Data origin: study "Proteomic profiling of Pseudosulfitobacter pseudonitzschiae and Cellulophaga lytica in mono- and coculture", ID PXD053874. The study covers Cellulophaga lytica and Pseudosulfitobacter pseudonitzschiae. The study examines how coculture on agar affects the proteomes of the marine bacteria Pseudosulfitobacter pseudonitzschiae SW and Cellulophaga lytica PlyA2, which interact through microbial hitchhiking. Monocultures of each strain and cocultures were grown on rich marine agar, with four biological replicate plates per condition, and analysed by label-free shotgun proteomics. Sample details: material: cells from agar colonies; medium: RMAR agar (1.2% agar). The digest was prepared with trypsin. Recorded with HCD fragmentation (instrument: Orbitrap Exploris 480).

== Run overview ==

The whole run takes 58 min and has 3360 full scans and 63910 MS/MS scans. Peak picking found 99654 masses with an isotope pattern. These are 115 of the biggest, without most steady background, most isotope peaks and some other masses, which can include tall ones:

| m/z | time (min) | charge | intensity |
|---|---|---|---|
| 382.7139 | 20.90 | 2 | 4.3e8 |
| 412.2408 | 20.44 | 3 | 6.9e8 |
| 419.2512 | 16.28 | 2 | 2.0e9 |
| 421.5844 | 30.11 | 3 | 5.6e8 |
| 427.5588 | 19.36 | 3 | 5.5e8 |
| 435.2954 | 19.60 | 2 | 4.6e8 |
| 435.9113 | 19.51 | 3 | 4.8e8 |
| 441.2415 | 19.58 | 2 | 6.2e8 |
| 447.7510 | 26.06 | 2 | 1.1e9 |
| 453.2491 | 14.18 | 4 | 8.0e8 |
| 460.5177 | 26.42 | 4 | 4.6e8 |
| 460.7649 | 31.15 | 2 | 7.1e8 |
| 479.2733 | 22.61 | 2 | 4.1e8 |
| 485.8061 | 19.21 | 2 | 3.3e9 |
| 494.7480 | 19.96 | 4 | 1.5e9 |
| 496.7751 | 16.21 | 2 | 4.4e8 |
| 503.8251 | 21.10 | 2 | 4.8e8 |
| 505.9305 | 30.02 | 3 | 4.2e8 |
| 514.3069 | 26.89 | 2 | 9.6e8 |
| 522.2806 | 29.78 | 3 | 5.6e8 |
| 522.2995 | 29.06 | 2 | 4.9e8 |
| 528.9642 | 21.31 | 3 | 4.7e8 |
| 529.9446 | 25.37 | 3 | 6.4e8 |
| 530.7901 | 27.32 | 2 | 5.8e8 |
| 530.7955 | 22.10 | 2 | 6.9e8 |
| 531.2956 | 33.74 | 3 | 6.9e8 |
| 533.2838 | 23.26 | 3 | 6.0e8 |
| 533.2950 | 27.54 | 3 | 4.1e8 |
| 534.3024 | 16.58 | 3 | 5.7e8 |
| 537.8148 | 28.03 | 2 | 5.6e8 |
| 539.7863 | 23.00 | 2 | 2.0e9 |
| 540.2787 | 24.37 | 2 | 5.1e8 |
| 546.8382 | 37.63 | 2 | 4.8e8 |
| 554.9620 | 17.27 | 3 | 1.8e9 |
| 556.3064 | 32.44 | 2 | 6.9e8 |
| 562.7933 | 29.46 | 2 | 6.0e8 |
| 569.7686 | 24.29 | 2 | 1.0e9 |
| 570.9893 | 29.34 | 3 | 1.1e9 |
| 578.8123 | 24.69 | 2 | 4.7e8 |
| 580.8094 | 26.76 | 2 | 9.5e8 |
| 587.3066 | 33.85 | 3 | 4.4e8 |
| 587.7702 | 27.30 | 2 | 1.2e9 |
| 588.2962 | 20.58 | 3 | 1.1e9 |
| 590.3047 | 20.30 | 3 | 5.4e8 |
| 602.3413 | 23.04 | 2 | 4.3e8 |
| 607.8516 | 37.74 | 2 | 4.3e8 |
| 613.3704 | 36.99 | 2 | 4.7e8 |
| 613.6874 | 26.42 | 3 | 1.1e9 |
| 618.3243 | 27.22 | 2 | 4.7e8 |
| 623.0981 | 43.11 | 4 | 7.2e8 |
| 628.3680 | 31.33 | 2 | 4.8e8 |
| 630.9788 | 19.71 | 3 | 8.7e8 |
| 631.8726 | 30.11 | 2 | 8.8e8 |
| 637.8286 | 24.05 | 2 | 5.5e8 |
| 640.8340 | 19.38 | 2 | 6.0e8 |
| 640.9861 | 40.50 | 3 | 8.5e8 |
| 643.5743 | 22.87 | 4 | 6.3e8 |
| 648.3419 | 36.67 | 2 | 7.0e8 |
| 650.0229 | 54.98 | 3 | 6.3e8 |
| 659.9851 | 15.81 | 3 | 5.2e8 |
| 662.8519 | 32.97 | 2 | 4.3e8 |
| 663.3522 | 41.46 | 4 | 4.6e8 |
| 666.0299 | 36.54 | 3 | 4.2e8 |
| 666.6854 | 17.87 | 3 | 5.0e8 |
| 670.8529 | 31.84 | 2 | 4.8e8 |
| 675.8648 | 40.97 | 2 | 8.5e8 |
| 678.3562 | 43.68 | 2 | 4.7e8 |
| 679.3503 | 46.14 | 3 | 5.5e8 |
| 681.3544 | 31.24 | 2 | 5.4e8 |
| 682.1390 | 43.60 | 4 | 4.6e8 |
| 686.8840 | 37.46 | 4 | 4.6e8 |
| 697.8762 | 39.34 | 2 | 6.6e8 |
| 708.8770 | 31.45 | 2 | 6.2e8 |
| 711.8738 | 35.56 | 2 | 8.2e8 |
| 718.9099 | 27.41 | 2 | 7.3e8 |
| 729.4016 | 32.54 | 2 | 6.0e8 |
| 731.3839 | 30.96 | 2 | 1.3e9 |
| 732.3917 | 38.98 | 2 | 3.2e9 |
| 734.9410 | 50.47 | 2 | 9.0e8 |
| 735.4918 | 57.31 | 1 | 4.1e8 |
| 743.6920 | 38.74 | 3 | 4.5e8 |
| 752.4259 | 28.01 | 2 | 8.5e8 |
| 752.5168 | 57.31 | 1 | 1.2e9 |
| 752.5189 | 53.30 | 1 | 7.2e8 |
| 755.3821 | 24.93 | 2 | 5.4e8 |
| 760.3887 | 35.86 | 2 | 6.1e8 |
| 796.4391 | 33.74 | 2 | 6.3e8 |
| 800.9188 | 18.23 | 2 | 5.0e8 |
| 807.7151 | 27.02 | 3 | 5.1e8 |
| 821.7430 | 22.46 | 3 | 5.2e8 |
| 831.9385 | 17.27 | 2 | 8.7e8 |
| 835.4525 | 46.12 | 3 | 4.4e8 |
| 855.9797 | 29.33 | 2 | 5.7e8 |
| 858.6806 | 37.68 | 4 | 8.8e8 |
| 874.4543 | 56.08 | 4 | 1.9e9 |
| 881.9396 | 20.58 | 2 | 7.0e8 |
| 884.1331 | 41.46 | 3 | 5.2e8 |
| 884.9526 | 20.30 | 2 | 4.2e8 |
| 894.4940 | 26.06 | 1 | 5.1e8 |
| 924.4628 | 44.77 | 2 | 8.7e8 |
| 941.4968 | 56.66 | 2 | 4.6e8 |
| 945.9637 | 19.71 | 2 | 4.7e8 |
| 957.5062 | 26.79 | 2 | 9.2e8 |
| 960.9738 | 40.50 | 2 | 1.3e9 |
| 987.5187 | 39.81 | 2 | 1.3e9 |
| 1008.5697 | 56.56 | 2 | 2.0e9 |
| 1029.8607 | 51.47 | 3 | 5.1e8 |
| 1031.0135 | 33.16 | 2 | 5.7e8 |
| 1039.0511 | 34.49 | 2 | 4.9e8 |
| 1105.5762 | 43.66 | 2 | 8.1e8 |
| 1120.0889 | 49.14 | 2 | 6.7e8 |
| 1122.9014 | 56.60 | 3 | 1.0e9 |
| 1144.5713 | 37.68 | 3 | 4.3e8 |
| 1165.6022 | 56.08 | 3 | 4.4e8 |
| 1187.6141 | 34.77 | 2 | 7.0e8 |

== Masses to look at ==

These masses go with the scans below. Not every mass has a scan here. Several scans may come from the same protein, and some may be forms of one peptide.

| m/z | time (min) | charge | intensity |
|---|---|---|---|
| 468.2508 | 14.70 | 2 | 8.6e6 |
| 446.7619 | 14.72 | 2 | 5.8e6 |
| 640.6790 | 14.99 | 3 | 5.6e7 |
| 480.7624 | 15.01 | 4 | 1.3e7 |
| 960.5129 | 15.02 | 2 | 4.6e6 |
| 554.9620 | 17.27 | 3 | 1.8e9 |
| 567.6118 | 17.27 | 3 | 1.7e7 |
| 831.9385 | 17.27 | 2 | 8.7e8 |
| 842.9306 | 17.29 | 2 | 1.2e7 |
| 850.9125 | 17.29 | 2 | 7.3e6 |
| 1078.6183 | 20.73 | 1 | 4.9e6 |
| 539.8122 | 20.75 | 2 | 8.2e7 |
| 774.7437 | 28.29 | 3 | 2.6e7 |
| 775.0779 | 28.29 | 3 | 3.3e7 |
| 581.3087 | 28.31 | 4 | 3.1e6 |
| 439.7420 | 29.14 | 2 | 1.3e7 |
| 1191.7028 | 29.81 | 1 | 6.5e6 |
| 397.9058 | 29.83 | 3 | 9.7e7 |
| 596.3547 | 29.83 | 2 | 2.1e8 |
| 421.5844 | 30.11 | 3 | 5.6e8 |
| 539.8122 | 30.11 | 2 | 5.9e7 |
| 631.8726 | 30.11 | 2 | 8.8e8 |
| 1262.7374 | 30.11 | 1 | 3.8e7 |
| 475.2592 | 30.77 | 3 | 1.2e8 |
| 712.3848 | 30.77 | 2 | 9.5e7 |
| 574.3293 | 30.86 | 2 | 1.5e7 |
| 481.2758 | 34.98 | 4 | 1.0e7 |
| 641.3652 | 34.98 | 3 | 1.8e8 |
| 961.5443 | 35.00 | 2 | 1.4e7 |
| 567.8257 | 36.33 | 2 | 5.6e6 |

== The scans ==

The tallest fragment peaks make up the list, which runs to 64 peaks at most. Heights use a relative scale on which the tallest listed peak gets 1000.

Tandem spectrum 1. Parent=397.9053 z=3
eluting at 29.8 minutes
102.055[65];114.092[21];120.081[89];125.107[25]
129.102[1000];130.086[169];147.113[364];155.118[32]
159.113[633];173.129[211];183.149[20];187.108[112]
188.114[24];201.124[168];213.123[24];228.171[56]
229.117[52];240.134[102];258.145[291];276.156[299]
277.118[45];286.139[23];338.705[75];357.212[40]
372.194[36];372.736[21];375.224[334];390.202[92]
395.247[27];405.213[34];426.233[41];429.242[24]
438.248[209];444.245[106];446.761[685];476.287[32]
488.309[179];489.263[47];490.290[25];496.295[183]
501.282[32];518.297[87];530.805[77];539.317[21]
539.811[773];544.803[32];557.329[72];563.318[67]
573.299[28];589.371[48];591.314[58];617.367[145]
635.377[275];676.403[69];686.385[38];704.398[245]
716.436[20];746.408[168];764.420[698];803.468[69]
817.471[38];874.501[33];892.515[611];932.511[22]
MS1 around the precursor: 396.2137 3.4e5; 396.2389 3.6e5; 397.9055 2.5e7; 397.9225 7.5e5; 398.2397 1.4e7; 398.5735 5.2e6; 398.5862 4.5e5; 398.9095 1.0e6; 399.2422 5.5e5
Proposed sequence: LSVKEFLVEK
ID confidence: 99%
Fragment annotation:
147.113,y1
276.156,y2
375.224,y3
188.114,y3 2+
488.309,y4
635.377,y5
764.420,y6
892.515,y7
446.761,y7 2+
496.295,y8 2+
539.811,y9 2+
201.124,b2
557.329,b5
704.398,b6
129.102,y1-H2O
130.086,y1-NH3
258.145,y2-H2O
357.212,y3-H2O
617.367,y5-H2O
746.408,y6-H2O
874.501,y7-H2O
438.248,y7-NH3 2+
530.805,y9-H2O 2+
539.317,b5-H2O
686.385,b6-H2O
173.129,a2
676.403,a6
159.113,SV-CO internal
187.108,SV internal
228.171,VK internal
229.117,VE internal
277.118,EF internal
372.194,EFL-H2O internal
390.202,EFL internal
405.213,KEF internal
444.245,SVKE internal
518.297,KEFL internal
102.055,immonium E
120.081,immonium F

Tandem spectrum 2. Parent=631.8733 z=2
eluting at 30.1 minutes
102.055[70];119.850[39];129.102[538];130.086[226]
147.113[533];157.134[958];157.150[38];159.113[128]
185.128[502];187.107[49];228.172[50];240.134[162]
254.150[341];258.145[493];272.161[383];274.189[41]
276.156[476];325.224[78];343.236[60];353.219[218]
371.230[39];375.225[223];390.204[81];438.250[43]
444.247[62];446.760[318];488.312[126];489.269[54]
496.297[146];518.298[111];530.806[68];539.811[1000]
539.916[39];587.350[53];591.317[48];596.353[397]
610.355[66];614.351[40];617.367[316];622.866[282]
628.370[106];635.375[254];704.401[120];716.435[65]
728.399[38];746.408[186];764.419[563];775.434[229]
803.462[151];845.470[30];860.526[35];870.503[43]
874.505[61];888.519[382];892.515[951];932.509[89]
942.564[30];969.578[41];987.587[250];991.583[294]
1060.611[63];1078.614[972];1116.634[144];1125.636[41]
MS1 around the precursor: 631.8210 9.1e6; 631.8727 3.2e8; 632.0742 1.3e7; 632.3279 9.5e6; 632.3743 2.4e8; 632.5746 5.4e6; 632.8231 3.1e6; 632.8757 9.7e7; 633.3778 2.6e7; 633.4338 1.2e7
Relative to scan 1, this peptide measures about 71.04 Da heavier. Shared peaks include that scan's y3, y4, y5, y6, y7, y7 2+, y8 2+ and y9 2+. Moved by the same mass: scan 1's b2 to 272.161 (b3 here), b5 to 628.370 (b6 here), b6 to 775.434 (b7 here).
Proposed sequence: ALSVKEFLVEK
ID confidence: 99%
Fragment annotation:
147.113,y1
276.156,y2
375.225,y3
488.312,y4
635.375,y5
764.419,y6
892.515,y7
446.760,y7 2+
991.583,y8
496.297,y8 2+
1078.614,y9
539.811,y9 2+
596.353,y10 2+
185.128,b2
272.161,b3
371.230,b4
628.370,b6
775.434,b7
888.519,b8
987.587,b9
1116.634,b10
129.102,y1-H2O
130.086,y1-NH3
258.145,y2-H2O
617.367,y5-H2O
746.408,y6-H2O
874.505,y7-H2O
438.250,y7-NH3 2+
1060.611,y9-H2O
530.806,y9-H2O 2+
587.350,y10-H2O 2+
254.150,b3-H2O
353.219,b4-H2O
610.355,b6-H2O
870.503,b8-H2O
969.578,b9-H2O
157.134,a2
343.236,a4
860.526,a8
622.866,precursor-H2O 2+
159.113,SV-CO internal
187.107,SV internal
228.172,VK internal
390.204,EFL internal
444.247,SVKE internal
489.269,EFLV internal
518.298,KEFL internal
102.055,immonium E

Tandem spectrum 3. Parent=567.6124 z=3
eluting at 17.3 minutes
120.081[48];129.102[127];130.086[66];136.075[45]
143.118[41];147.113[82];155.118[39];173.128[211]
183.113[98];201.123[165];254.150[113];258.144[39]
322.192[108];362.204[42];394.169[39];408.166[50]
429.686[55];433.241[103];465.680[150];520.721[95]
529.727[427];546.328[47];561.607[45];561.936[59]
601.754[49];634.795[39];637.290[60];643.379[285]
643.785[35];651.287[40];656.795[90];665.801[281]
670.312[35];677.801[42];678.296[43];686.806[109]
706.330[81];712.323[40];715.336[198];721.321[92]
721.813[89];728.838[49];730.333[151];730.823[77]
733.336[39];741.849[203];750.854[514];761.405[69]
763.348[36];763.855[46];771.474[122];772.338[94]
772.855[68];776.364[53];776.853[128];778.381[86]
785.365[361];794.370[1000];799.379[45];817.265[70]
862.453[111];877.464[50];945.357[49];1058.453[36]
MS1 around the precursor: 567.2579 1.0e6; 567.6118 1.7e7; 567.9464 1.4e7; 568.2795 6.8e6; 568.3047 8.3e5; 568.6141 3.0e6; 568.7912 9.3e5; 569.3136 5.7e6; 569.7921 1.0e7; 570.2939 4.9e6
Proposed sequence: LSAVGYGEDKPIATNK with a calcium ion in place of two protons (+37.947 Da); the site is not settled
ID confidence: 90%
Fragment annotation:
147.113,y1
362.204,y3
433.241,y4
546.328,y5
643.379,y6
322.192,y6 2+
771.474,y7
637.290,y11 2+
665.801,y12 2+
715.336,y13 2+
750.854,y14 2+
794.370,y15 2+
201.123,b2
1058.453,b10
529.727,b10 2+
634.795,b12 2+
670.312,b13 2+
129.102,y1-H2O
130.086,y1-NH3
656.795,y12-H2O 2+
706.330,y13-H2O 2+
741.849,y14-H2O 2+
785.365,y15-H2O 2+
183.113,b2-H2O
254.150,b3-H2O
520.721,b10-H2O 2+
712.323,b14-NH3 2+
173.128,a2
561.607,precursor-H2O 3+
561.936,precursor-NH3 3+
258.144,SAV internal
136.075,immonium Y

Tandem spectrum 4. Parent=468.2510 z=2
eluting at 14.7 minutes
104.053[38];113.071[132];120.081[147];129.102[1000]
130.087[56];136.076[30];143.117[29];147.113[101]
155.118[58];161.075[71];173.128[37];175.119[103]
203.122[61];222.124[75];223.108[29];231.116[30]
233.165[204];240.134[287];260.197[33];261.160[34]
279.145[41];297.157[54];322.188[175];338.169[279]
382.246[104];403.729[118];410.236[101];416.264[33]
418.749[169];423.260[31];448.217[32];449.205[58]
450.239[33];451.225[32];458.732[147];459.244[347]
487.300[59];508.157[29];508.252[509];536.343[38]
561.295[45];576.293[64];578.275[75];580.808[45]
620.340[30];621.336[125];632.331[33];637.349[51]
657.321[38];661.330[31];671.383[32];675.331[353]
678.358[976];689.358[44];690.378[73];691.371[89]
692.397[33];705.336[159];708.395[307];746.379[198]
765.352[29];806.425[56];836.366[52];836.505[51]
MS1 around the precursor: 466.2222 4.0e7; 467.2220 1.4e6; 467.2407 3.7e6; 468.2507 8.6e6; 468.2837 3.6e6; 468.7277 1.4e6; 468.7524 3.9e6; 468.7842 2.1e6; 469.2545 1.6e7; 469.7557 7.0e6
Proposed sequence: EKGIGEFR
ID confidence: 99%
Fragment annotation:
175.119,y1
322.188,y2
508.252,y4
621.336,y5
678.358,y6
403.729,y7 2+
661.330,y6-NH3
240.134,b2-H2O
297.157,b3-H2O
410.236,b4-H2O
459.244,precursor-H2O 2+
120.081,immonium F

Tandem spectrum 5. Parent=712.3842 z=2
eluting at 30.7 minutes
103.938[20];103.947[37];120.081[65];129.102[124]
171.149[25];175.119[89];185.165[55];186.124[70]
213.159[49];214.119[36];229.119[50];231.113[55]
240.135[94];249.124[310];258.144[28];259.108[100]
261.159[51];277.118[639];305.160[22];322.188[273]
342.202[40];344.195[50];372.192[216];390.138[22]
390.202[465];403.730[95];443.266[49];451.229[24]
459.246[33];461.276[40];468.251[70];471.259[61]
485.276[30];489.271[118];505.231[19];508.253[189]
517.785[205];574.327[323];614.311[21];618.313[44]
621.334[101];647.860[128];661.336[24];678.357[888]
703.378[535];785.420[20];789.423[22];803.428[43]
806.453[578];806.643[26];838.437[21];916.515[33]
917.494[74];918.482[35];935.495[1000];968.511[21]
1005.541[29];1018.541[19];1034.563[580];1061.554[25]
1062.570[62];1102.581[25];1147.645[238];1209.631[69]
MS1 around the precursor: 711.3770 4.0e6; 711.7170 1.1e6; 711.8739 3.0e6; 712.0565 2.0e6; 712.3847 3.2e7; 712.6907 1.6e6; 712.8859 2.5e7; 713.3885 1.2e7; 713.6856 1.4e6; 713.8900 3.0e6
Compared with scan 4, the neutral mass is about 488.27 Da heavier. The peaks in common include that scan's y1, y2, y4, y5, y6 and y7 2+.
Proposed sequence: EFLVEKGIGEFR
ID confidence: 99%
Fragment annotation:
175.119,y1
322.188,y2
451.229,y3
508.253,y4
621.334,y5
678.357,y6
806.453,y7
403.730,y7 2+
935.495,y8
468.251,y8 2+
1034.563,y9
517.785,y9 2+
1147.645,y10
574.327,y10 2+
647.860,y11 2+
277.118,b2
390.202,b3
489.271,b4
618.313,b5
803.428,b7
916.515,b8
1102.581,b10
305.160,y2-NH3
661.336,y6-NH3
789.423,y7-NH3
459.246,y8-H2O 2+
259.108,b2-H2O
372.192,b3-H2O
471.259,b4-H2O
785.420,b7-H2O
249.124,a2
461.276,a4
703.378,precursor-H2O 2+
185.165,LV-CO internal
186.124,KG internal
213.159,LV internal
229.119,VE internal
240.135,EK-H2O internal
258.144,EK internal
261.159,FL internal
342.202,LVE internal
120.081,immonium F

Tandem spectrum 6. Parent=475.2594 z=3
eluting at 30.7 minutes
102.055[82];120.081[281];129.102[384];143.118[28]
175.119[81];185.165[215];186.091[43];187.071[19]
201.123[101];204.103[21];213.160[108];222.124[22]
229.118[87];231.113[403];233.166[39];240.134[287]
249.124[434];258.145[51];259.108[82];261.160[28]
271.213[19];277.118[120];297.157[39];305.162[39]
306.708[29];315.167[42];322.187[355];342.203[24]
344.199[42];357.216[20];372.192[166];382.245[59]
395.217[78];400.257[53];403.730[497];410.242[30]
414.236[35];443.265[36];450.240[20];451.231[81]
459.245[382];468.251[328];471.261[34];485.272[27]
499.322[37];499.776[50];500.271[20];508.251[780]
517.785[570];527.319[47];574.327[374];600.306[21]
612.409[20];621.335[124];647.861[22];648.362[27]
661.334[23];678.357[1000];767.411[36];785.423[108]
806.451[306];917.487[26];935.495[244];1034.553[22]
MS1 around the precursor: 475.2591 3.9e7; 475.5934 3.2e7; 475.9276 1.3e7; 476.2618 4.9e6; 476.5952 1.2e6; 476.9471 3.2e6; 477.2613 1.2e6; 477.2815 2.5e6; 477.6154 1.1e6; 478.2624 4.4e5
The same neutral mass as scan 5, in a different charge state and at about the same time. The peaks in common include scan 5's y7, y7 2+, y8, y8 2+, y9, y9 2+, y10 2+ and y11 2+.
Proposed sequence: EFLVEKGIGEFR
ID confidence: 99%
Fragment annotation:
175.119,y1
322.187,y2
451.231,y3
508.251,y4
621.335,y5
678.357,y6
806.451,y7
403.730,y7 2+
935.495,y8
468.251,y8 2+
1034.553,y9
517.785,y9 2+
574.327,y10 2+
647.861,y11 2+
277.118,b2
305.162,y2-NH3
661.334,y6-NH3
395.217,y7-NH3 2+
917.487,y8-H2O
459.245,y8-H2O 2+
259.108,b2-H2O
372.192,b3-H2O
471.261,b4-H2O
600.306,b5-H2O
785.423,b7-H2O
102.055,a1
249.124,a2
185.165,LV-CO internal
187.071,GE internal
201.123,VE-CO internal
213.160,LV internal
229.118,VE internal
233.166,FL-CO internal
240.134,EK-H2O internal
258.145,EK internal
261.160,FL internal
297.157,EKG-H2O internal
315.167,EKG internal
342.203,LVE internal
414.236,VEKG internal
120.081,immonium F
648.362,y11 2+ isotope

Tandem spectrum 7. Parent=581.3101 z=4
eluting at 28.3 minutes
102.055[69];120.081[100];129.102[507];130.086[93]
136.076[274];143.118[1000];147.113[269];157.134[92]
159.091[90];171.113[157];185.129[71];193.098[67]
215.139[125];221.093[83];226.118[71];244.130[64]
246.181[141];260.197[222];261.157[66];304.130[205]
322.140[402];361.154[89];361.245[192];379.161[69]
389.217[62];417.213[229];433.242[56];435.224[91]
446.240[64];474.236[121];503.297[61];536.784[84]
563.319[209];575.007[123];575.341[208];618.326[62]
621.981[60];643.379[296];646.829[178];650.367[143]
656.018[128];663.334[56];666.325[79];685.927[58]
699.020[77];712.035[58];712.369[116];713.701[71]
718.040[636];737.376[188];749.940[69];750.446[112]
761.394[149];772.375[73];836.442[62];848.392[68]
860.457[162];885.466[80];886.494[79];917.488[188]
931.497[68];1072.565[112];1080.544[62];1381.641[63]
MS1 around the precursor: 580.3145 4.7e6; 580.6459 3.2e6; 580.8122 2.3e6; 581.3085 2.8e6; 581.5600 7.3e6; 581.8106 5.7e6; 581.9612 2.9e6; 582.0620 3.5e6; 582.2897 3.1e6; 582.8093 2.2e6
Relative to scan 3, this peptide measures about 621.40 Da heavier. Recurring here: that scan's y1, y4 and y6.
Proposed sequence: GIGEFRLSAVGYGEDKPIATNK
ID confidence: 99%
Fragment annotation:
147.113,y1
261.157,y2
433.242,y4
643.379,y6
886.494,y8
1072.565,y10
536.784,y10 2+
646.829,y12 2+
656.018,y18 3+
718.040,y20 3+
171.113,b2
860.457,b8
931.497,b9
129.102,y1-H2O
130.086,y1-NH3
244.130,y2-NH3
143.118,a2
157.134,IA-CO internal
185.129,IA internal
193.098,GY-CO internal
221.093,GY internal
102.055,immonium E
120.081,immonium F
136.076,immonium Y

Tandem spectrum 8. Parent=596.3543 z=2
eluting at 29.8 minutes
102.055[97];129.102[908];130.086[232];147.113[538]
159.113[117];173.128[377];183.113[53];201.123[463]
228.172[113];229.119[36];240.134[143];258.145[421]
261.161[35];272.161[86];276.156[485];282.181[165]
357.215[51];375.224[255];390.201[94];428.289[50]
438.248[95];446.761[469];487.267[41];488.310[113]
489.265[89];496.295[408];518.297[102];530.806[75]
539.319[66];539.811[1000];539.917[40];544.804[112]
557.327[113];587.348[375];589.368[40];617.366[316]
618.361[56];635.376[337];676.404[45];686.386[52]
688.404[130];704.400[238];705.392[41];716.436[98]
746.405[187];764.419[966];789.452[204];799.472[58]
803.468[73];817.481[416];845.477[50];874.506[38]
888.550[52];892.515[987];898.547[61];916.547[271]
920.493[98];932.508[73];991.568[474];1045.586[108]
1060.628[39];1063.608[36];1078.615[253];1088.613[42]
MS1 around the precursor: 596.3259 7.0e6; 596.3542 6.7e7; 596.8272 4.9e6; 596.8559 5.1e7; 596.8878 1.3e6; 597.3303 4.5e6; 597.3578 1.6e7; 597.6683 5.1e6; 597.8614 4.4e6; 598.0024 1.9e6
Same neutral mass as scan 1, in a different charge state and at about the same time. Shared peaks include scan 1's y3, y4, y5, y6, y7, y7 2+, y8 2+ and y9 2+.
Proposed sequence: LSVKEFLVEK
ID confidence: 99%
Fragment annotation:
147.113,y1
276.156,y2
375.224,y3
488.310,y4
635.376,y5
764.419,y6
892.515,y7
446.761,y7 2+
496.295,y8 2+
1078.615,y9
539.811,y9 2+
201.123,b2
428.289,b4
557.327,b5
704.400,b6
817.481,b7
916.547,b8
1045.586,b9
129.102,y1-H2O
130.086,y1-NH3
258.145,y2-H2O
357.215,y3-H2O
617.366,y5-H2O
746.405,y6-H2O
874.506,y7-H2O
438.248,y7-NH3 2+
530.806,y9-H2O 2+
183.113,b2-H2O
282.181,b3-H2O
539.319,b5-H2O
686.386,b6-H2O
799.472,b7-H2O
898.547,b8-H2O
173.128,a2
676.404,a6
888.550,a8
587.348,precursor-H2O 2+
228.172,VK internal
229.119,VE internal
261.161,FL internal
390.201,EFL internal
518.297,KEFL internal
102.055,immonium E

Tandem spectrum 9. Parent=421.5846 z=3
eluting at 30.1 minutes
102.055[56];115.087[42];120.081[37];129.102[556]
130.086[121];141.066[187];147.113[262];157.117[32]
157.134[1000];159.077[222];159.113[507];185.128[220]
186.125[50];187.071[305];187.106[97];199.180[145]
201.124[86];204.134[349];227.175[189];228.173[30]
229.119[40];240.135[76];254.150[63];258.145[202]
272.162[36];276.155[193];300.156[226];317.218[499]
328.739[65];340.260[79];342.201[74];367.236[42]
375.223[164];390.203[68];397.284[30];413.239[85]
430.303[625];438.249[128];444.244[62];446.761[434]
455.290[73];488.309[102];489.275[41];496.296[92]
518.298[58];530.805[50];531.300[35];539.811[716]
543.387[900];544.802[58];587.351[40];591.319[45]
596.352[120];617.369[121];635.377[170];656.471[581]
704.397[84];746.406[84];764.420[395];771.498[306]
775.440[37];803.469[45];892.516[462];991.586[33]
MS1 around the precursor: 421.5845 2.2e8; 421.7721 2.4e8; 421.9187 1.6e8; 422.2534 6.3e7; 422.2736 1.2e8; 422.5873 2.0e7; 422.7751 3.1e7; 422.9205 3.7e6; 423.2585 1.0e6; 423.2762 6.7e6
Same neutral mass as scan 2, at another charge and at about the same time. Recurring here: scan 2's y5, y6, y7, y7 2+, y8, y8 2+, y9 2+ and y10 2+.
Proposed sequence: ALSVKEFLVEK
ID confidence: 99%
Fragment annotation:
147.113,y1
276.155,y2
375.223,y3
488.309,y4
635.377,y5
764.420,y6
892.516,y7
446.761,y7 2+
991.586,y8
496.296,y8 2+
539.811,y9 2+
596.352,y10 2+
185.128,b2
272.162,b3
775.440,b7
129.102,y1-H2O
130.086,y1-NH3
258.145,y2-H2O
617.369,y5-H2O
746.406,y6-H2O
438.249,y7-NH3 2+
530.805,y9-H2O 2+
531.300,y9-NH3 2+
587.351,y10-H2O 2+
254.150,b3-H2O
157.134,a2
159.113,SV-CO internal
187.106,SV internal
201.124,LS internal
228.173,VK internal
229.119,VE internal
342.201,LVE internal
390.203,EFL internal
444.244,SVKE internal
489.275,EFLV internal
518.298,KEFL internal
102.055,immonium E
120.081,immonium F
Apparently also in the isolation window: ADILILGK (2+, m/z 421.77): b2 187.071, y2 204.134, b3 300.156, y3 317.218, b4 413.239, y4 430.303, y5 543.387, y6 656.471, y7 771.498

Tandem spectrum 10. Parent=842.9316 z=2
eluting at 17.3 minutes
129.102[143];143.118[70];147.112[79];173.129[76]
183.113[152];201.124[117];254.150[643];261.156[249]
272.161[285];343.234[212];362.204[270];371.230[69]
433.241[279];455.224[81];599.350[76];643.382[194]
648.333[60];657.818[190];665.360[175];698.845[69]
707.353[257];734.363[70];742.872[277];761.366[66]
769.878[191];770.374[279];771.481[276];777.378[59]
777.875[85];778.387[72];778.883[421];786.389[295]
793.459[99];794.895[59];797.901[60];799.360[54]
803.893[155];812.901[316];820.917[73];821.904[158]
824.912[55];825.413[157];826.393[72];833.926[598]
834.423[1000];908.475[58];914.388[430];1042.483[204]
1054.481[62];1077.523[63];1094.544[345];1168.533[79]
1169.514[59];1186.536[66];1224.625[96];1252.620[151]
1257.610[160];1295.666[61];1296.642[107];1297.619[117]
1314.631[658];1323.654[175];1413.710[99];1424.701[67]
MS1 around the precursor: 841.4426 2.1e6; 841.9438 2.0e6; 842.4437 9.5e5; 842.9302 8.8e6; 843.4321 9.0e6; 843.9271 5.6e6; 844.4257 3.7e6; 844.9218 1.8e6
Relative to scan 3, this peptide measures about 15.97 Da lighter. Recurring here: scan 3's b2, y1, y3, y4 and y6. Shifted by that mass, divided by the ion's charge: that scan's b10 to 1042.483, y12 2+ to 657.818, y13 2+ to 707.353, y14 2+ to 742.872, y15 2+ to 786.389.
Proposed sequence: LSAVGYGEDKPIATNK with a sodium ion in place of a proton (+21.982 Da); the site is not settled
ID confidence: 90%
Fragment annotation:
147.112,y1
261.156,y2
362.204,y3
433.241,y4
643.382,y6
908.475,y8
1094.544,y10
1257.610,y11
1314.631,y12
657.818,y12 2+
1413.710,y13
707.353,y13 2+
742.872,y14 2+
786.389,y15 2+
201.124,b2
272.161,b3
371.230,b4
648.333,b7
777.378,b8
914.388,b9
1042.483,b10
1252.620,b12
1323.654,b13
1424.701,b14
769.878,b15 2+
129.102,y1-H2O
1077.523,y10-NH3
698.845,y13-NH3 2+
734.363,y14-NH3 2+
777.875,y15-NH3 2+
183.113,b2-H2O
254.150,b3-H2O
761.366,b15-NH3 2+
173.129,a2
343.234,a4
1224.625,a12
1295.666,a13
833.926,precursor-H2O 2+
834.423,precursor-NH3 2+
770.374,b15 2+ isotope

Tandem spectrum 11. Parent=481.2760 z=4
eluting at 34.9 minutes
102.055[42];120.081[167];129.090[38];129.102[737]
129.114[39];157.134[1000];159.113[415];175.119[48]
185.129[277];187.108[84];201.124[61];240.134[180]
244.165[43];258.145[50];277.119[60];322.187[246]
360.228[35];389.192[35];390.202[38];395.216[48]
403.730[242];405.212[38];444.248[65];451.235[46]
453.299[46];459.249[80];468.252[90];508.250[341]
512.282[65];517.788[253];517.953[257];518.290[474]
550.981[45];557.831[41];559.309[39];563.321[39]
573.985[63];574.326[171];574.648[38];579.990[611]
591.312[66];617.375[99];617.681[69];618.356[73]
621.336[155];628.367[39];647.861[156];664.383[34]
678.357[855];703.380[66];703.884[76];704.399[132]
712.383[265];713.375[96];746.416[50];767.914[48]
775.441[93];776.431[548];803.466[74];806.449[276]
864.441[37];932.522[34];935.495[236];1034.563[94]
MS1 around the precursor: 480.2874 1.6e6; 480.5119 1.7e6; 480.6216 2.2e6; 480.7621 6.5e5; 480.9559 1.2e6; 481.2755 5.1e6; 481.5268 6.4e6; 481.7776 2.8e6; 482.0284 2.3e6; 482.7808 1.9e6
Relative to scan 6, the neutral mass is about 498.32 Da heavier. The peaks in common include that scan's y7, y7 2+, y8, y8 2+, y9, y9 2+, y10 2+ and y11 2+. Moved by the same mass: scan 6's b2 to 775.441 (b7 here).
Proposed sequence: ALSVKEFLVEKGIGEFR
ID confidence: 99%
Fragment annotation:
175.119,y1
322.187,y2
451.235,y3
508.250,y4
621.336,y5
678.357,y6
806.449,y7
403.730,y7 2+
935.495,y8
468.252,y8 2+
1034.563,y9
517.788,y9 2+
574.326,y10 2+
647.861,y11 2+
712.383,y12 2+
776.431,y13 2+
517.953,y13 3+
550.981,y14 3+
579.990,y15 3+
617.681,y16 3+
185.129,b2
628.367,b6
775.441,b7
395.216,y7-NH3 2+
459.249,y8-H2O 2+
703.380,y12-H2O 2+
767.914,y13-NH3 2+
157.134,a2
244.165,a3
159.113,SV-CO internal
187.108,SV internal
201.124,LS internal
240.134,KE-H2O internal
258.145,KE internal
277.119,EF internal
360.228,FLV internal
390.202,EFL internal
405.212,KEF internal
444.248,SVKE internal
102.055,immonium E
120.081,immonium F
129.114,immonium R
518.290,y13 3+ isotope
703.884,y12-H2O 2+ isotope

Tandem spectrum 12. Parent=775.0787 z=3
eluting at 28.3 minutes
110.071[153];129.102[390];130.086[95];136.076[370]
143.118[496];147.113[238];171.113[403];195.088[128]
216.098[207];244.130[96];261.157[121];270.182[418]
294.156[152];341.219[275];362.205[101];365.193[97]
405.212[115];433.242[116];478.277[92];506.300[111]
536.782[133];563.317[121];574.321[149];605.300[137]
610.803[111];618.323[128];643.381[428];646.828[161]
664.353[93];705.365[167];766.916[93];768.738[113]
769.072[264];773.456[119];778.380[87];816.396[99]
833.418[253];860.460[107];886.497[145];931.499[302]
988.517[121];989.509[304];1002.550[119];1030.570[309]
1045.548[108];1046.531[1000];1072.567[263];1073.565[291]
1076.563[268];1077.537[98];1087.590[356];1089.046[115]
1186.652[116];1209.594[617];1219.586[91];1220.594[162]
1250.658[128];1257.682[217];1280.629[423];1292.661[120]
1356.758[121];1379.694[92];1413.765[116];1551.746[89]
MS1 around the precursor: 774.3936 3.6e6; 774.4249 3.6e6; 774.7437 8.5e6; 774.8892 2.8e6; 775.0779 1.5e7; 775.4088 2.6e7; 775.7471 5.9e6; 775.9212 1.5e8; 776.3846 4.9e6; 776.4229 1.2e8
Proposed sequence: GIGEFRLSAVGYGEDKPIATNK with an M+1 precursor
ID confidence: 99%
Fragment annotation:
147.113,y1
261.157,y2
362.205,y3
433.242,y4
643.381,y6
886.497,y8
1072.567,y10
536.782,y10 2+
618.323,y11 2+
1292.661,y12
646.828,y12 2+
1076.563,y20 2+
171.113,b2
860.460,b8
931.499,b9
1030.570,b10
1087.590,b11
1250.658,b12
1551.746,b15
129.102,y1-H2O
130.086,y1-NH3
244.130,y2-NH3
143.118,a2
768.738,precursor-H2O 3+
769.072,precursor-NH3 3+
216.098,TN internal
136.076,immonium Y
1073.565,y10 isotope

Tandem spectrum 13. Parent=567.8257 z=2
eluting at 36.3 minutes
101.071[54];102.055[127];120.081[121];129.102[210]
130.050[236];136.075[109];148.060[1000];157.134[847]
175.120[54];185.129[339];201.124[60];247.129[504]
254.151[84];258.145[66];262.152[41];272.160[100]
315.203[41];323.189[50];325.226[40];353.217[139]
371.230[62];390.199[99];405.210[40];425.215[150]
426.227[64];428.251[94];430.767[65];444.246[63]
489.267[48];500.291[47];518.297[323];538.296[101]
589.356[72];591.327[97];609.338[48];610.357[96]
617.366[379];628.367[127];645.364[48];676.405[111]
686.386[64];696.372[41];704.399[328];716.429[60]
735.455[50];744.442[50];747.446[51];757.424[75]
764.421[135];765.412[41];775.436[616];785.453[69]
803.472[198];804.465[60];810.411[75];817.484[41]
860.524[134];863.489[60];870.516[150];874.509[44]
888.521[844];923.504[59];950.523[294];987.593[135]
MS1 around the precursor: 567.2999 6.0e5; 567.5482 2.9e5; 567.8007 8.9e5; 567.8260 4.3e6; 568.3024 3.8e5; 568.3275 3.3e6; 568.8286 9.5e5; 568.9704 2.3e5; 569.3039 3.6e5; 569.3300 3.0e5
Compared with scan 9, this peptide measures about 128.10 Da lighter. Shared peaks include that scan's b2, b3 and b7. Moved by the same mass: that scan's y2 to 148.060 (y1 here), y3 to 247.129 (y2 here), y7 to 764.421 (y6 here), y8 to 863.489 (y7 here).
Proposed sequence: ALSVKEFLVE
ID confidence: 99%
Fragment annotation:
148.060,y1
247.129,y2
764.421,y6
863.489,y7
950.523,y8
185.129,b2
272.160,b3
371.230,b4
628.367,b6
775.436,b7
888.521,b8
987.593,b9
130.050,y1-H2O
489.267,y4-H2O
254.151,b3-H2O
353.217,b4-H2O
610.357,b6-H2O
757.424,b7-H2O
870.516,b8-H2O
157.134,a2
747.446,a7
860.524,a8
201.124,LS internal
258.145,KE internal
315.203,SVK internal
444.246,SVKE internal
518.297,KEFL internal
102.055,immonium E
120.081,immonium F

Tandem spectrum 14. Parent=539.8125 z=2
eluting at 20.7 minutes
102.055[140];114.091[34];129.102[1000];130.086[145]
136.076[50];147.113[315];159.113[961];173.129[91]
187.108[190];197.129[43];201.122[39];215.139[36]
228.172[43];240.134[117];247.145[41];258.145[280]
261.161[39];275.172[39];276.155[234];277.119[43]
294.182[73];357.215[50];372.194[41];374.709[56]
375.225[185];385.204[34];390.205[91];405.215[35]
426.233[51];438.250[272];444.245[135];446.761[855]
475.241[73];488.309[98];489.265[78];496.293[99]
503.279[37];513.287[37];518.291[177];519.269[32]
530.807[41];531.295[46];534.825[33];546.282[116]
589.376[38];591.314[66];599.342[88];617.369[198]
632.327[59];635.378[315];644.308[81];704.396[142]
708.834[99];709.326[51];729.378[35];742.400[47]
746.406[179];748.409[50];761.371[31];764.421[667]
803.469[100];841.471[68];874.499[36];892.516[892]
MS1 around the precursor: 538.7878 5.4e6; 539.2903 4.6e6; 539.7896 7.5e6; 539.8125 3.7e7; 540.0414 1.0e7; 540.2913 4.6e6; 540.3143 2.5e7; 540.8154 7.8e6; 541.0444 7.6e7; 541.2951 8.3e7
Against scan 8, the neutral mass is about 113.08 Da lighter. Shared peaks include that scan's y2, y3, y4, y5, y6, y7, y7 2+ and y8 2+. Moved by the same mass: that scan's b5 to 444.245 (b4 here), b6 to 591.314 (b5 here), b7 to 704.396 (b6 here), b8 to 803.469 (b7 here).
Proposed sequence: SVKEFLVEK
ID confidence: 99%
Fragment annotation:
147.113,y1
276.155,y2
375.225,y3
488.309,y4
635.378,y5
764.421,y6
892.516,y7
446.761,y7 2+
496.293,y8 2+
187.108,b2
444.245,b4
591.314,b5
704.396,b6
803.469,b7
129.102,y1-H2O
130.086,y1-NH3
258.145,y2-H2O
357.215,y3-H2O
617.369,y5-H2O
746.406,y6-H2O
874.499,y7-H2O
438.250,y7-NH3 2+
426.233,b4-H2O
159.113,a2
530.807,precursor-H2O 2+
531.295,precursor-NH3 2+
228.172,VK internal
261.161,FL internal
277.119,EF internal
372.194,EFL-H2O internal
390.205,EFL internal
405.215,KEF internal
102.055,immonium E

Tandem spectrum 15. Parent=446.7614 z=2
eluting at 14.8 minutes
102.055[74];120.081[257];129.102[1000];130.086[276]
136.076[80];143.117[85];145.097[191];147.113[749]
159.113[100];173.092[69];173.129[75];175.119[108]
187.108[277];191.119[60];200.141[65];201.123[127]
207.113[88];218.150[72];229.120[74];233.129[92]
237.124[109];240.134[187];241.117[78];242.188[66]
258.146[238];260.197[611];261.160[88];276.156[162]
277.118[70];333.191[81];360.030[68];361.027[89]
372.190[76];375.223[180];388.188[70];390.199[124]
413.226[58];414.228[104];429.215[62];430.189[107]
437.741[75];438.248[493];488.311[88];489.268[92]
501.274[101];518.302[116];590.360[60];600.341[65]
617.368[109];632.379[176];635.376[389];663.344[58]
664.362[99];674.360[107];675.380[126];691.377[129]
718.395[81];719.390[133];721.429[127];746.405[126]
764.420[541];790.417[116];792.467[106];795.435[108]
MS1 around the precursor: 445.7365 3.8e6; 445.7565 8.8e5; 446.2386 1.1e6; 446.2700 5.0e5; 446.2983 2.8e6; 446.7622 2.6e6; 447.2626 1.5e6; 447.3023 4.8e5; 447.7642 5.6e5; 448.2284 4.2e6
Against scan 14, the neutral mass is about 186.10 Da lighter. Recurring here: that scan's y1, y2, y3, y4, y5 and y6. Moved by the same mass: scan 14's b4 to 258.146 (b2 here), b6 to 518.302 (b4 here), b7 to 617.368 (b5 here).
Proposed sequence: KEFLVEK
ID confidence: 99%
Fragment annotation:
147.113,y1
276.156,y2
375.223,y3
488.311,y4
635.376,y5
764.420,y6
258.146,b2
518.302,b4
617.368,b5
746.405,b6
129.102,y1-H2O
130.086,y1-NH3
240.134,b2-H2O
241.117,b2-NH3
388.188,b3-NH3
501.274,b4-NH3
600.341,b5-NH3
438.248,precursor-NH3 2+
201.123,VE-CO internal
229.120,VE internal
261.160,FL internal
277.118,EF internal
489.268,EFLV internal
102.055,immonium E
120.081,immonium F

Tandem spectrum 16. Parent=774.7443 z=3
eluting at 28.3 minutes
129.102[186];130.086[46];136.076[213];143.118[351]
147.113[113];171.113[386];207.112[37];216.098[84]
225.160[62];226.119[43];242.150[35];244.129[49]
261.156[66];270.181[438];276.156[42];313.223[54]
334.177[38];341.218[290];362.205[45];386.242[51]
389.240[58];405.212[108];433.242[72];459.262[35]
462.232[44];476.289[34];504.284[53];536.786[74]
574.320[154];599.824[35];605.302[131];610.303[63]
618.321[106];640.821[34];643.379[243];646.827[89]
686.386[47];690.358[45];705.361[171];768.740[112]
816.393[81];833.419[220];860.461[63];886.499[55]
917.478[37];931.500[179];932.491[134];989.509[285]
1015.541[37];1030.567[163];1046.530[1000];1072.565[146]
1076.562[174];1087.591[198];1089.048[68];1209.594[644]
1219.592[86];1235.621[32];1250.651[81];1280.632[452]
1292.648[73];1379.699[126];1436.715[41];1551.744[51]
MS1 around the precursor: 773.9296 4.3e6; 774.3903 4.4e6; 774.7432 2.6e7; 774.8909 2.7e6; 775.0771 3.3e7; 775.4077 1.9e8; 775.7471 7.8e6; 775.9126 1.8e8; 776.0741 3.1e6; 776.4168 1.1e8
The same neutral mass as scan 7, at another charge and at about the same time. The peaks in common include that scan's y1, y2, y4, y6, y8, y10, y10 2+ and y12 2+.
Proposed sequence: GIGEFRLSAVGYGEDKPIATNK
ID confidence: 99%
Fragment annotation:
147.113,y1
261.156,y2
362.205,y3
433.242,y4
643.379,y6
386.242,y7 2+
886.499,y8
1015.541,y9
1072.565,y10
536.786,y10 2+
1235.621,y11
618.321,y11 2+
1292.648,y12
646.827,y12 2+
1076.562,y20 2+
171.113,b2
860.461,b8
931.500,b9
1030.567,b10
1087.591,b11
1250.651,b12
1436.715,b14
1551.744,b15
129.102,y1-H2O
130.086,y1-NH3
244.129,y2-NH3
143.118,a2
768.740,precursor-H2O 3+
136.076,immonium Y
Apparently also in the isolation window: AVVAYGGVQMGQLEK (2+, m/z 775.41): b3 270.181, y2 276.156, b4 341.218, y3 389.240, b5 504.284, y5 574.320, y6 705.361, y7 833.419, y8 932.491, y9 989.509, y10 1046.530, y11 1209.594, y12 1280.632, y13 1379.699

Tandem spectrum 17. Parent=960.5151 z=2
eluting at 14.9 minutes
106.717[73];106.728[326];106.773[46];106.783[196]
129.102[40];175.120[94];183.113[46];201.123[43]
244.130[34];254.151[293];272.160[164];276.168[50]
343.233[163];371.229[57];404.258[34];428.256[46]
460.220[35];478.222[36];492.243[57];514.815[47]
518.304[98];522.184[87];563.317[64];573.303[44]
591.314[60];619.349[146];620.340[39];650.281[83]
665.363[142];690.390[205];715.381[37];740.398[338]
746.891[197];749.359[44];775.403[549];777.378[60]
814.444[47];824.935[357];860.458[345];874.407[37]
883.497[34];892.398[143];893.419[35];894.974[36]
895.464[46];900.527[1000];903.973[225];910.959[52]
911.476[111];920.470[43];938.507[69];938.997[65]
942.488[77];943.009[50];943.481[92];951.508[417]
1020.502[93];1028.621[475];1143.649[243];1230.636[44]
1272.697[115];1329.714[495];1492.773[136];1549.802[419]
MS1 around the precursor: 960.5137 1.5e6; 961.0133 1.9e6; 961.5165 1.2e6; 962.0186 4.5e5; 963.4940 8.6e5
Compared with scan 3, the neutral mass is about 219.20 Da heavier. Recurring here: scan 3's b2. Moved by the same mass, divided by the ion's charge: that scan's y11 2+ to 746.891 (y13 2+ here), y12 2+ to 775.403 (y14 2+ here), y13 2+ to 824.935 (y15 2+ here), y14 2+ to 860.458 (y16 2+ here), y15 2+ to 903.973 (y17 2+ here).
Proposed sequence: LSAVGYGEDKPIATNKTR
ID confidence: 99%
Fragment annotation:
175.120,y1
276.168,y2
404.258,y3
518.304,y4
619.349,y5
690.390,y6
900.527,y8
1028.621,y9
514.815,y9 2+
1143.649,y10
1272.697,y11
1329.714,y12
665.363,y12 2+
1492.773,y13
746.891,y13 2+
1549.802,y14
775.403,y14 2+
824.935,y15 2+
860.458,y16 2+
903.973,y17 2+
201.123,b2
272.160,b3
371.229,b4
428.256,b5
591.314,b6
777.378,b8
892.398,b9
1020.502,b10
1230.636,b12
883.497,y8-NH3
563.317,y10-H2O 2+
894.974,y17-H2O 2+
895.464,y17-NH3 2+
183.113,b2-H2O
254.151,b3-H2O
573.303,b6-H2O
343.233,a4
951.508,precursor-H2O 2+
244.130,DK internal

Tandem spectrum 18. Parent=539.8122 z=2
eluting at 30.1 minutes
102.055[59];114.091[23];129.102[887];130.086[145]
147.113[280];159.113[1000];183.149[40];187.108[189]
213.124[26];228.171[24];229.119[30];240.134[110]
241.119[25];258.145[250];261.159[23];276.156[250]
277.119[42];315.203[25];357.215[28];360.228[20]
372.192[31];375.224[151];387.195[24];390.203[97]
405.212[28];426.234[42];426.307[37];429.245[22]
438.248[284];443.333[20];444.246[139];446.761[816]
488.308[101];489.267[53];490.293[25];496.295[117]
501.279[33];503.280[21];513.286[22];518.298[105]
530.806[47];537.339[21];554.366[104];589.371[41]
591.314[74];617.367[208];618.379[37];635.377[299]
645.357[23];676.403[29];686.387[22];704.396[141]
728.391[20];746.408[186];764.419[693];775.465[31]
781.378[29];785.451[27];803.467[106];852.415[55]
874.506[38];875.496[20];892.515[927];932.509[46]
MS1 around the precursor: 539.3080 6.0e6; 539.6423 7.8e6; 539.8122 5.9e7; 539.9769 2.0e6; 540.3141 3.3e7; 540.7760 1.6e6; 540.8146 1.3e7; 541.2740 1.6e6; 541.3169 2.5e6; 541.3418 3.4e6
The same precursor as scan 14, but 9 min later. Recurring here: scan 14's y2, y3, y4, y5, y6, y7, y7 2+ and y8 2+.
Proposed sequence: SVKEFLVEK
ID confidence: 99%
Fragment annotation:
147.113,y1
276.156,y2
375.224,y3
488.308,y4
635.377,y5
764.419,y6
892.515,y7
446.761,y7 2+
496.295,y8 2+
187.108,b2
315.203,b3
444.246,b4
591.314,b5
704.396,b6
803.467,b7
932.509,b8
129.102,y1-H2O
130.086,y1-NH3
258.145,y2-H2O
357.215,y3-H2O
617.367,y5-H2O
746.408,y6-H2O
874.506,y7-H2O
438.248,y7-NH3 2+
426.234,b4-H2O
686.387,b6-H2O
785.451,b7-H2O
159.113,a2
676.403,a6
530.806,precursor-H2O 2+
228.171,VK internal
229.119,VE internal
261.159,FL internal
277.119,EF internal
360.228,FLV internal
372.192,EFL-H2O internal
390.203,EFL internal
405.212,KEF internal
518.298,KEFL internal
102.055,immonium E

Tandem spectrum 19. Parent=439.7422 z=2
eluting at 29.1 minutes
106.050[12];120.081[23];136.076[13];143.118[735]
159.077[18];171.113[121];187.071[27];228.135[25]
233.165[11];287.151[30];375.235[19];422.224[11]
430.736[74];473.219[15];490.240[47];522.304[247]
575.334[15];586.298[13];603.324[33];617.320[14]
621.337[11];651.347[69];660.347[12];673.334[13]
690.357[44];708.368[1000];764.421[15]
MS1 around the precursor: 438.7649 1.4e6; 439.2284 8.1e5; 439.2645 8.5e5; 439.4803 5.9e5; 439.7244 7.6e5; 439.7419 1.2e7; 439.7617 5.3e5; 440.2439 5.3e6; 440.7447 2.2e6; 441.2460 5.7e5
Proposed sequence: GIGEFRLS
ID confidence: 99%
Fragment annotation:
106.050,y1
375.235,y3
522.304,y4
651.347,y5
708.368,y6
171.113,b2
228.135,b3
660.347,b6
690.357,y6-H2O
143.118,a2
430.736,precursor-H2O 2+
159.077,GE-CO internal
187.071,GE internal
490.240,GEFR internal
120.081,immonium F

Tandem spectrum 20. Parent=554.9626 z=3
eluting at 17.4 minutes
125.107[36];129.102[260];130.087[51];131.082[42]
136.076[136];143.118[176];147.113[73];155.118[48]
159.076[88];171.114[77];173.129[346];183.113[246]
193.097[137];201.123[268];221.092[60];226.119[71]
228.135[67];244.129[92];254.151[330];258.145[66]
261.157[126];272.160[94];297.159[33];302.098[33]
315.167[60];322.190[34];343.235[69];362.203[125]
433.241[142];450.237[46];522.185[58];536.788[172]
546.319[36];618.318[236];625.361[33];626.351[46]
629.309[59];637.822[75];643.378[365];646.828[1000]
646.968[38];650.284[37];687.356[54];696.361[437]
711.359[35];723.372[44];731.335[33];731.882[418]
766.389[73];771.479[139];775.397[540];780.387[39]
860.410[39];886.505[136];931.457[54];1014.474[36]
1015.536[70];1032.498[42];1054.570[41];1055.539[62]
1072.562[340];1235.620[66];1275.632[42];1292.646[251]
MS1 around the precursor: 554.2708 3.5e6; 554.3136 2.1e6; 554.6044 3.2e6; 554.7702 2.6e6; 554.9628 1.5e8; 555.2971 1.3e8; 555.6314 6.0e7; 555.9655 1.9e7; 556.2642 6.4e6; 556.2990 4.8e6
Compared with scan 10, this peptide measures about 21.98 Da lighter. Shared peaks include that scan's b2, b3, y1, y2, y3, y4 and y6. Shifted by that mass, divided by the ion's charge: scan 10's y8 to 886.505, y10 to 1072.562, y11 to 1235.620, y12 to 1292.646, y12 2+ to 646.828.
Proposed sequence: LSAVGYGEDKPIATNK
ID confidence: 99%
Fragment annotation:
147.113,y1
261.157,y2
131.082,y2 2+
362.203,y3
433.241,y4
546.319,y5
643.378,y6
322.190,y6 2+
771.479,y7
886.505,y8
1015.536,y9
1072.562,y10
536.788,y10 2+
1235.620,y11
618.318,y11 2+
1292.646,y12
646.828,y12 2+
696.361,y13 2+
731.882,y14 2+
775.397,y15 2+
201.123,b2
272.160,b3
129.102,y1-H2O
130.087,y1-NH3
244.129,y2-NH3
625.361,y6-H2O
626.351,y6-NH3
1055.539,y10-NH3
1275.632,y12-NH3
637.822,y12-H2O 2+
687.356,y13-H2O 2+
723.372,y14-NH3 2+
766.389,y15-H2O 2+
183.113,b2-H2O
254.151,b3-H2O
173.129,a2
143.118,AV-CO internal
159.076,SA internal
171.114,AV internal
193.097,GY-CO internal
221.092,GY internal
228.135,AVG internal
258.145,SAV internal
302.098,GED internal
315.167,SAVG internal
136.076,immonium Y

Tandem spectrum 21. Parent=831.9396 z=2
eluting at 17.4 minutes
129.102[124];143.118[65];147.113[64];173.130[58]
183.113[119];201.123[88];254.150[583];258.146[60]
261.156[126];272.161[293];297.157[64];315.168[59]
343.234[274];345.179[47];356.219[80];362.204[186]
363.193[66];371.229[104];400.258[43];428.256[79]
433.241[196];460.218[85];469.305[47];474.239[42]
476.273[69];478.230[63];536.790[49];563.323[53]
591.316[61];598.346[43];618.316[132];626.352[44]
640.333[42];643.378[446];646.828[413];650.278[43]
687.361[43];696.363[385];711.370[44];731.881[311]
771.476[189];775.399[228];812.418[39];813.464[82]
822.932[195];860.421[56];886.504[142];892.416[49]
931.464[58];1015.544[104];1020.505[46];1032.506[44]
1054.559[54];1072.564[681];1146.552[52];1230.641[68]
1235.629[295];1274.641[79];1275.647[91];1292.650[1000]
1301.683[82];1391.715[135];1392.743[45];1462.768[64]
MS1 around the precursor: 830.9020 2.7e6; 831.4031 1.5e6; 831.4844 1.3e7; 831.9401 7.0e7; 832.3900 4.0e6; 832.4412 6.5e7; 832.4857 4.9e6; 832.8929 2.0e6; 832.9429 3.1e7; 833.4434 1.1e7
Same neutral mass as scan 20, in a different charge state and at about the same time. The peaks in common include scan 20's y10 2+, y11, y11 2+, y12, y12 2+, y13 2+, y14 2+ and y15 2+.
Proposed sequence: LSAVGYGEDKPIATNK
ID confidence: 99%
Fragment annotation:
147.113,y1
261.156,y2
362.204,y3
433.241,y4
643.378,y6
771.476,y7
886.504,y8
1015.544,y9
1072.564,y10
536.790,y10 2+
1235.629,y11
618.316,y11 2+
1292.650,y12
646.828,y12 2+
1391.715,y13
696.363,y13 2+
1462.768,y14
731.881,y14 2+
775.399,y15 2+
201.123,b2
272.161,b3
371.229,b4
428.256,b5
591.316,b6
892.416,b9
1020.505,b10
1230.641,b12
1301.683,b13
129.102,y1-H2O
345.179,y3-NH3
626.352,y6-NH3
1054.559,y10-H2O
1274.641,y12-H2O
687.361,y13-H2O 2+
183.113,b2-H2O
254.150,b3-H2O
173.130,a2
343.234,a4
400.258,a5
563.323,a6
822.932,precursor-H2O 2+
258.146,SAV internal
315.168,SAVG internal
1275.647,y12-H2O isotope

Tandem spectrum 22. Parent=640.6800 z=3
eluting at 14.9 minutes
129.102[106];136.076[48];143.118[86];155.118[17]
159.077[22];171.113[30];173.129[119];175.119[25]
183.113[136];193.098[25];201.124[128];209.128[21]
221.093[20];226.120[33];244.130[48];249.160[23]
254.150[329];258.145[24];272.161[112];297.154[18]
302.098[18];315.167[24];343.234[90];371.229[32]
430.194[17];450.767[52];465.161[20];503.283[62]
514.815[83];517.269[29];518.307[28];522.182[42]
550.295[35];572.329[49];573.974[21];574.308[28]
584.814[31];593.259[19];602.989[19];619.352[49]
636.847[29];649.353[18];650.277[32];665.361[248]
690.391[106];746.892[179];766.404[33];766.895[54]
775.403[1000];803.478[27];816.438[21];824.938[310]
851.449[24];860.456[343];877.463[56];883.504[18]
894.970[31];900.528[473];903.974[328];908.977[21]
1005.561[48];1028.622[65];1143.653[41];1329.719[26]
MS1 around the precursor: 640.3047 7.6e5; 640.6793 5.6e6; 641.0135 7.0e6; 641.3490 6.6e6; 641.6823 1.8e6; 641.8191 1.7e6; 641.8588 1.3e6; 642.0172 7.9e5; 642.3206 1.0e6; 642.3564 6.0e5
Same neutral mass as scan 17, in a different charge state and at about the same time. Recurring here: scan 17's y10, y12, y12 2+, y13 2+, y14 2+, y15 2+, y16 2+ and y17 2+.
Proposed sequence: LSAVGYGEDKPIATNKTR
ID confidence: 99%
Fragment annotation:
175.119,y1
518.307,y4
619.352,y5
690.391,y6
803.478,y7
900.528,y8
450.767,y8 2+
1028.622,y9
514.815,y9 2+
1143.653,y10
572.329,y10 2+
636.847,y11 2+
1329.719,y12
665.361,y12 2+
746.892,y13 2+
775.403,y14 2+
824.938,y15 2+
550.295,y15 3+
860.456,y16 2+
573.974,y16 3+
903.974,y17 2+
602.989,y17 3+
201.124,b2
272.161,b3
371.229,b4
883.504,y8-NH3
766.404,y14-H2O 2+
766.895,y14-NH3 2+
851.449,y16-H2O 2+
894.970,y17-H2O 2+
183.113,b2-H2O
254.150,b3-H2O
173.129,a2
343.234,a4
143.118,AV-CO internal
159.077,SA internal
171.113,AV internal
193.098,GY-CO internal
221.093,GY internal
244.130,DK internal
258.145,SAV internal
302.098,GED internal
315.167,SAVG internal
430.194,GEDK internal
465.161,YGED internal
136.076,immonium Y
574.308,y16 3+ isotope

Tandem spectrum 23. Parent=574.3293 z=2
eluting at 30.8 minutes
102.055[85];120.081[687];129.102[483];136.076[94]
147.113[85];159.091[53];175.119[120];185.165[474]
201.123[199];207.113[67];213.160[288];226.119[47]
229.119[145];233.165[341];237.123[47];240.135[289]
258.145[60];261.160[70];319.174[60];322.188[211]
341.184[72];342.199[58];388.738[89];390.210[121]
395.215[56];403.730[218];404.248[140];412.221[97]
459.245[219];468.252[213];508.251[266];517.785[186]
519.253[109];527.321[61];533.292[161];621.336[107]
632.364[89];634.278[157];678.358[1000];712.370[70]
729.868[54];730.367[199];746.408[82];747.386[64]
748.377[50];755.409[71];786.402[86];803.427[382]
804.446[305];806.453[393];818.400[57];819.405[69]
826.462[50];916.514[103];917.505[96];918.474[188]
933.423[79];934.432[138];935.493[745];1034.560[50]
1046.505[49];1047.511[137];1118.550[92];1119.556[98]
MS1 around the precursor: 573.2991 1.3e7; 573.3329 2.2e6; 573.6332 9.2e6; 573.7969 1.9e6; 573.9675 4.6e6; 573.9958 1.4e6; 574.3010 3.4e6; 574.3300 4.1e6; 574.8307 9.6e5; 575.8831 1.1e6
Relative to scan 4, this peptide measures about 212.16 Da heavier. Shared peaks include that scan's y1, y2, y4, y5, y6 and y7 2+.
Proposed sequence: LVEKGIGEFR
ID confidence: 99%
Fragment annotation:
175.119,y1
322.188,y2
508.251,y4
621.336,y5
678.358,y6
806.453,y7
403.730,y7 2+
935.493,y8
468.252,y8 2+
1034.560,y9
517.785,y9 2+
213.160,b2
342.199,b3
527.321,b5
826.462,b8
395.215,y7-NH3 2+
918.474,y8-NH3
459.245,y8-H2O 2+
185.165,a2
201.123,VE-CO internal
229.119,VE internal
240.135,EK-H2O internal
258.145,EK internal
102.055,immonium E
120.081,immonium F

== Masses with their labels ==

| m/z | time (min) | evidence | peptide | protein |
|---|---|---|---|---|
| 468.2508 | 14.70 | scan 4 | EKGIGEFR | OmpA/MotB domain protein (F0RGP2) |
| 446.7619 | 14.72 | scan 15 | KEFLVEK | OmpA/MotB domain protein (F0RGP2) |
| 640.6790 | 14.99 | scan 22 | LSAVGYGEDKPIATNKTR | OmpA/MotB domain protein (F0RGP2) |
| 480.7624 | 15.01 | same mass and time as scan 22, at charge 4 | LSAVGYGEDKPIATNKTR | OmpA/MotB domain protein (F0RGP2) |
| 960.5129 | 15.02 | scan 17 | LSAVGYGEDKPIATNKTR | OmpA/MotB domain protein (F0RGP2) |
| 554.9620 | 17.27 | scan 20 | LSAVGYGEDKPIATNK | OmpA/MotB domain protein (F0RGP2) |
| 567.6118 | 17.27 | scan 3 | LSAVGYGEDKPIATNK with a calcium ion in place of two protons (+37.947 Da) (unlocalised) | OmpA/MotB domain protein (F0RGP2) |
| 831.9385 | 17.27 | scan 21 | LSAVGYGEDKPIATNK | OmpA/MotB domain protein (F0RGP2) |
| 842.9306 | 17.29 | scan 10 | LSAVGYGEDKPIATNK + a sodium ion in place of a proton (+21.982 Da) (site open) | OmpA/MotB domain protein (F0RGP2) |
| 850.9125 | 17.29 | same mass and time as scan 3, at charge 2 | LSAVGYGEDKPIATNK, carrying a calcium ion in place of two protons (+37.947 Da) at an undetermined site | OmpA/MotB domain protein (F0RGP2) |
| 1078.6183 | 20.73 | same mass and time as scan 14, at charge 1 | SVKEFLVEK | OmpA/MotB domain protein (F0RGP2) |
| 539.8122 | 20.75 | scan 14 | SVKEFLVEK | OmpA/MotB domain protein (F0RGP2) |
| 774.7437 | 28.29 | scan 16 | GIGEFRLSAVGYGEDKPIATNK | OmpA/MotB domain protein (F0RGP2) |
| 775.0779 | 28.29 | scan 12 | GIGEFRLSAVGYGEDKPIATNK with an M+1 precursor | OmpA/MotB domain protein (F0RGP2) |
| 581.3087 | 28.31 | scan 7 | GIGEFRLSAVGYGEDKPIATNK | OmpA/MotB domain protein (F0RGP2) |
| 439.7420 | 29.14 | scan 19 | GIGEFRLS | OmpA/MotB domain protein (F0RGP2) |
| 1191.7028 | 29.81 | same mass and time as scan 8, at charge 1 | LSVKEFLVEK | OmpA/MotB domain protein (F0RGP2) |
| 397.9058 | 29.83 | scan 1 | LSVKEFLVEK | OmpA/MotB domain protein (F0RGP2) |
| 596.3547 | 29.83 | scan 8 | LSVKEFLVEK | OmpA/MotB domain protein (F0RGP2) |
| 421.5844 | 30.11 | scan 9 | ALSVKEFLVEK | OmpA/MotB domain protein (F0RGP2) |
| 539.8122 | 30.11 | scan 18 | SVKEFLVEK | OmpA/MotB domain protein (F0RGP2) |
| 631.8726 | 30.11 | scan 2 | ALSVKEFLVEK | OmpA/MotB domain protein (F0RGP2) |
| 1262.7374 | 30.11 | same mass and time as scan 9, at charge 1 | ALSVKEFLVEK | OmpA/MotB domain protein (F0RGP2) |
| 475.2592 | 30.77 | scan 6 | EFLVEKGIGEFR | OmpA/MotB domain protein (F0RGP2) |
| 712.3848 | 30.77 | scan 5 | EFLVEKGIGEFR | OmpA/MotB domain protein (F0RGP2) |
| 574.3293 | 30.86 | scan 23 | LVEKGIGEFR | OmpA/MotB domain protein (F0RGP2) |
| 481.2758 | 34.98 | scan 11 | ALSVKEFLVEKGIGEFR | OmpA/MotB domain protein (F0RGP2) |
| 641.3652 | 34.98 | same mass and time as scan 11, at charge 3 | ALSVKEFLVEKGIGEFR | OmpA/MotB domain protein (F0RGP2) |
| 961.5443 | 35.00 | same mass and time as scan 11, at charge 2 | ALSVKEFLVEKGIGEFR | OmpA/MotB domain protein (F0RGP2) |
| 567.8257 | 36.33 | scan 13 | ALSVKEFLVE | OmpA/MotB domain protein (F0RGP2) |

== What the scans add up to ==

- Scans 1, 2, 3, 4, 5, 6, 7, 8, 9, 10, 11, 12, 13, 14, 15, 16, 17, 18, 19, 20, 21, 22 and 23: 13 peptides of OmpA/MotB domain protein (Celly_1243, F0RGP2). These scans cover residues 403-437 of its 452 residues.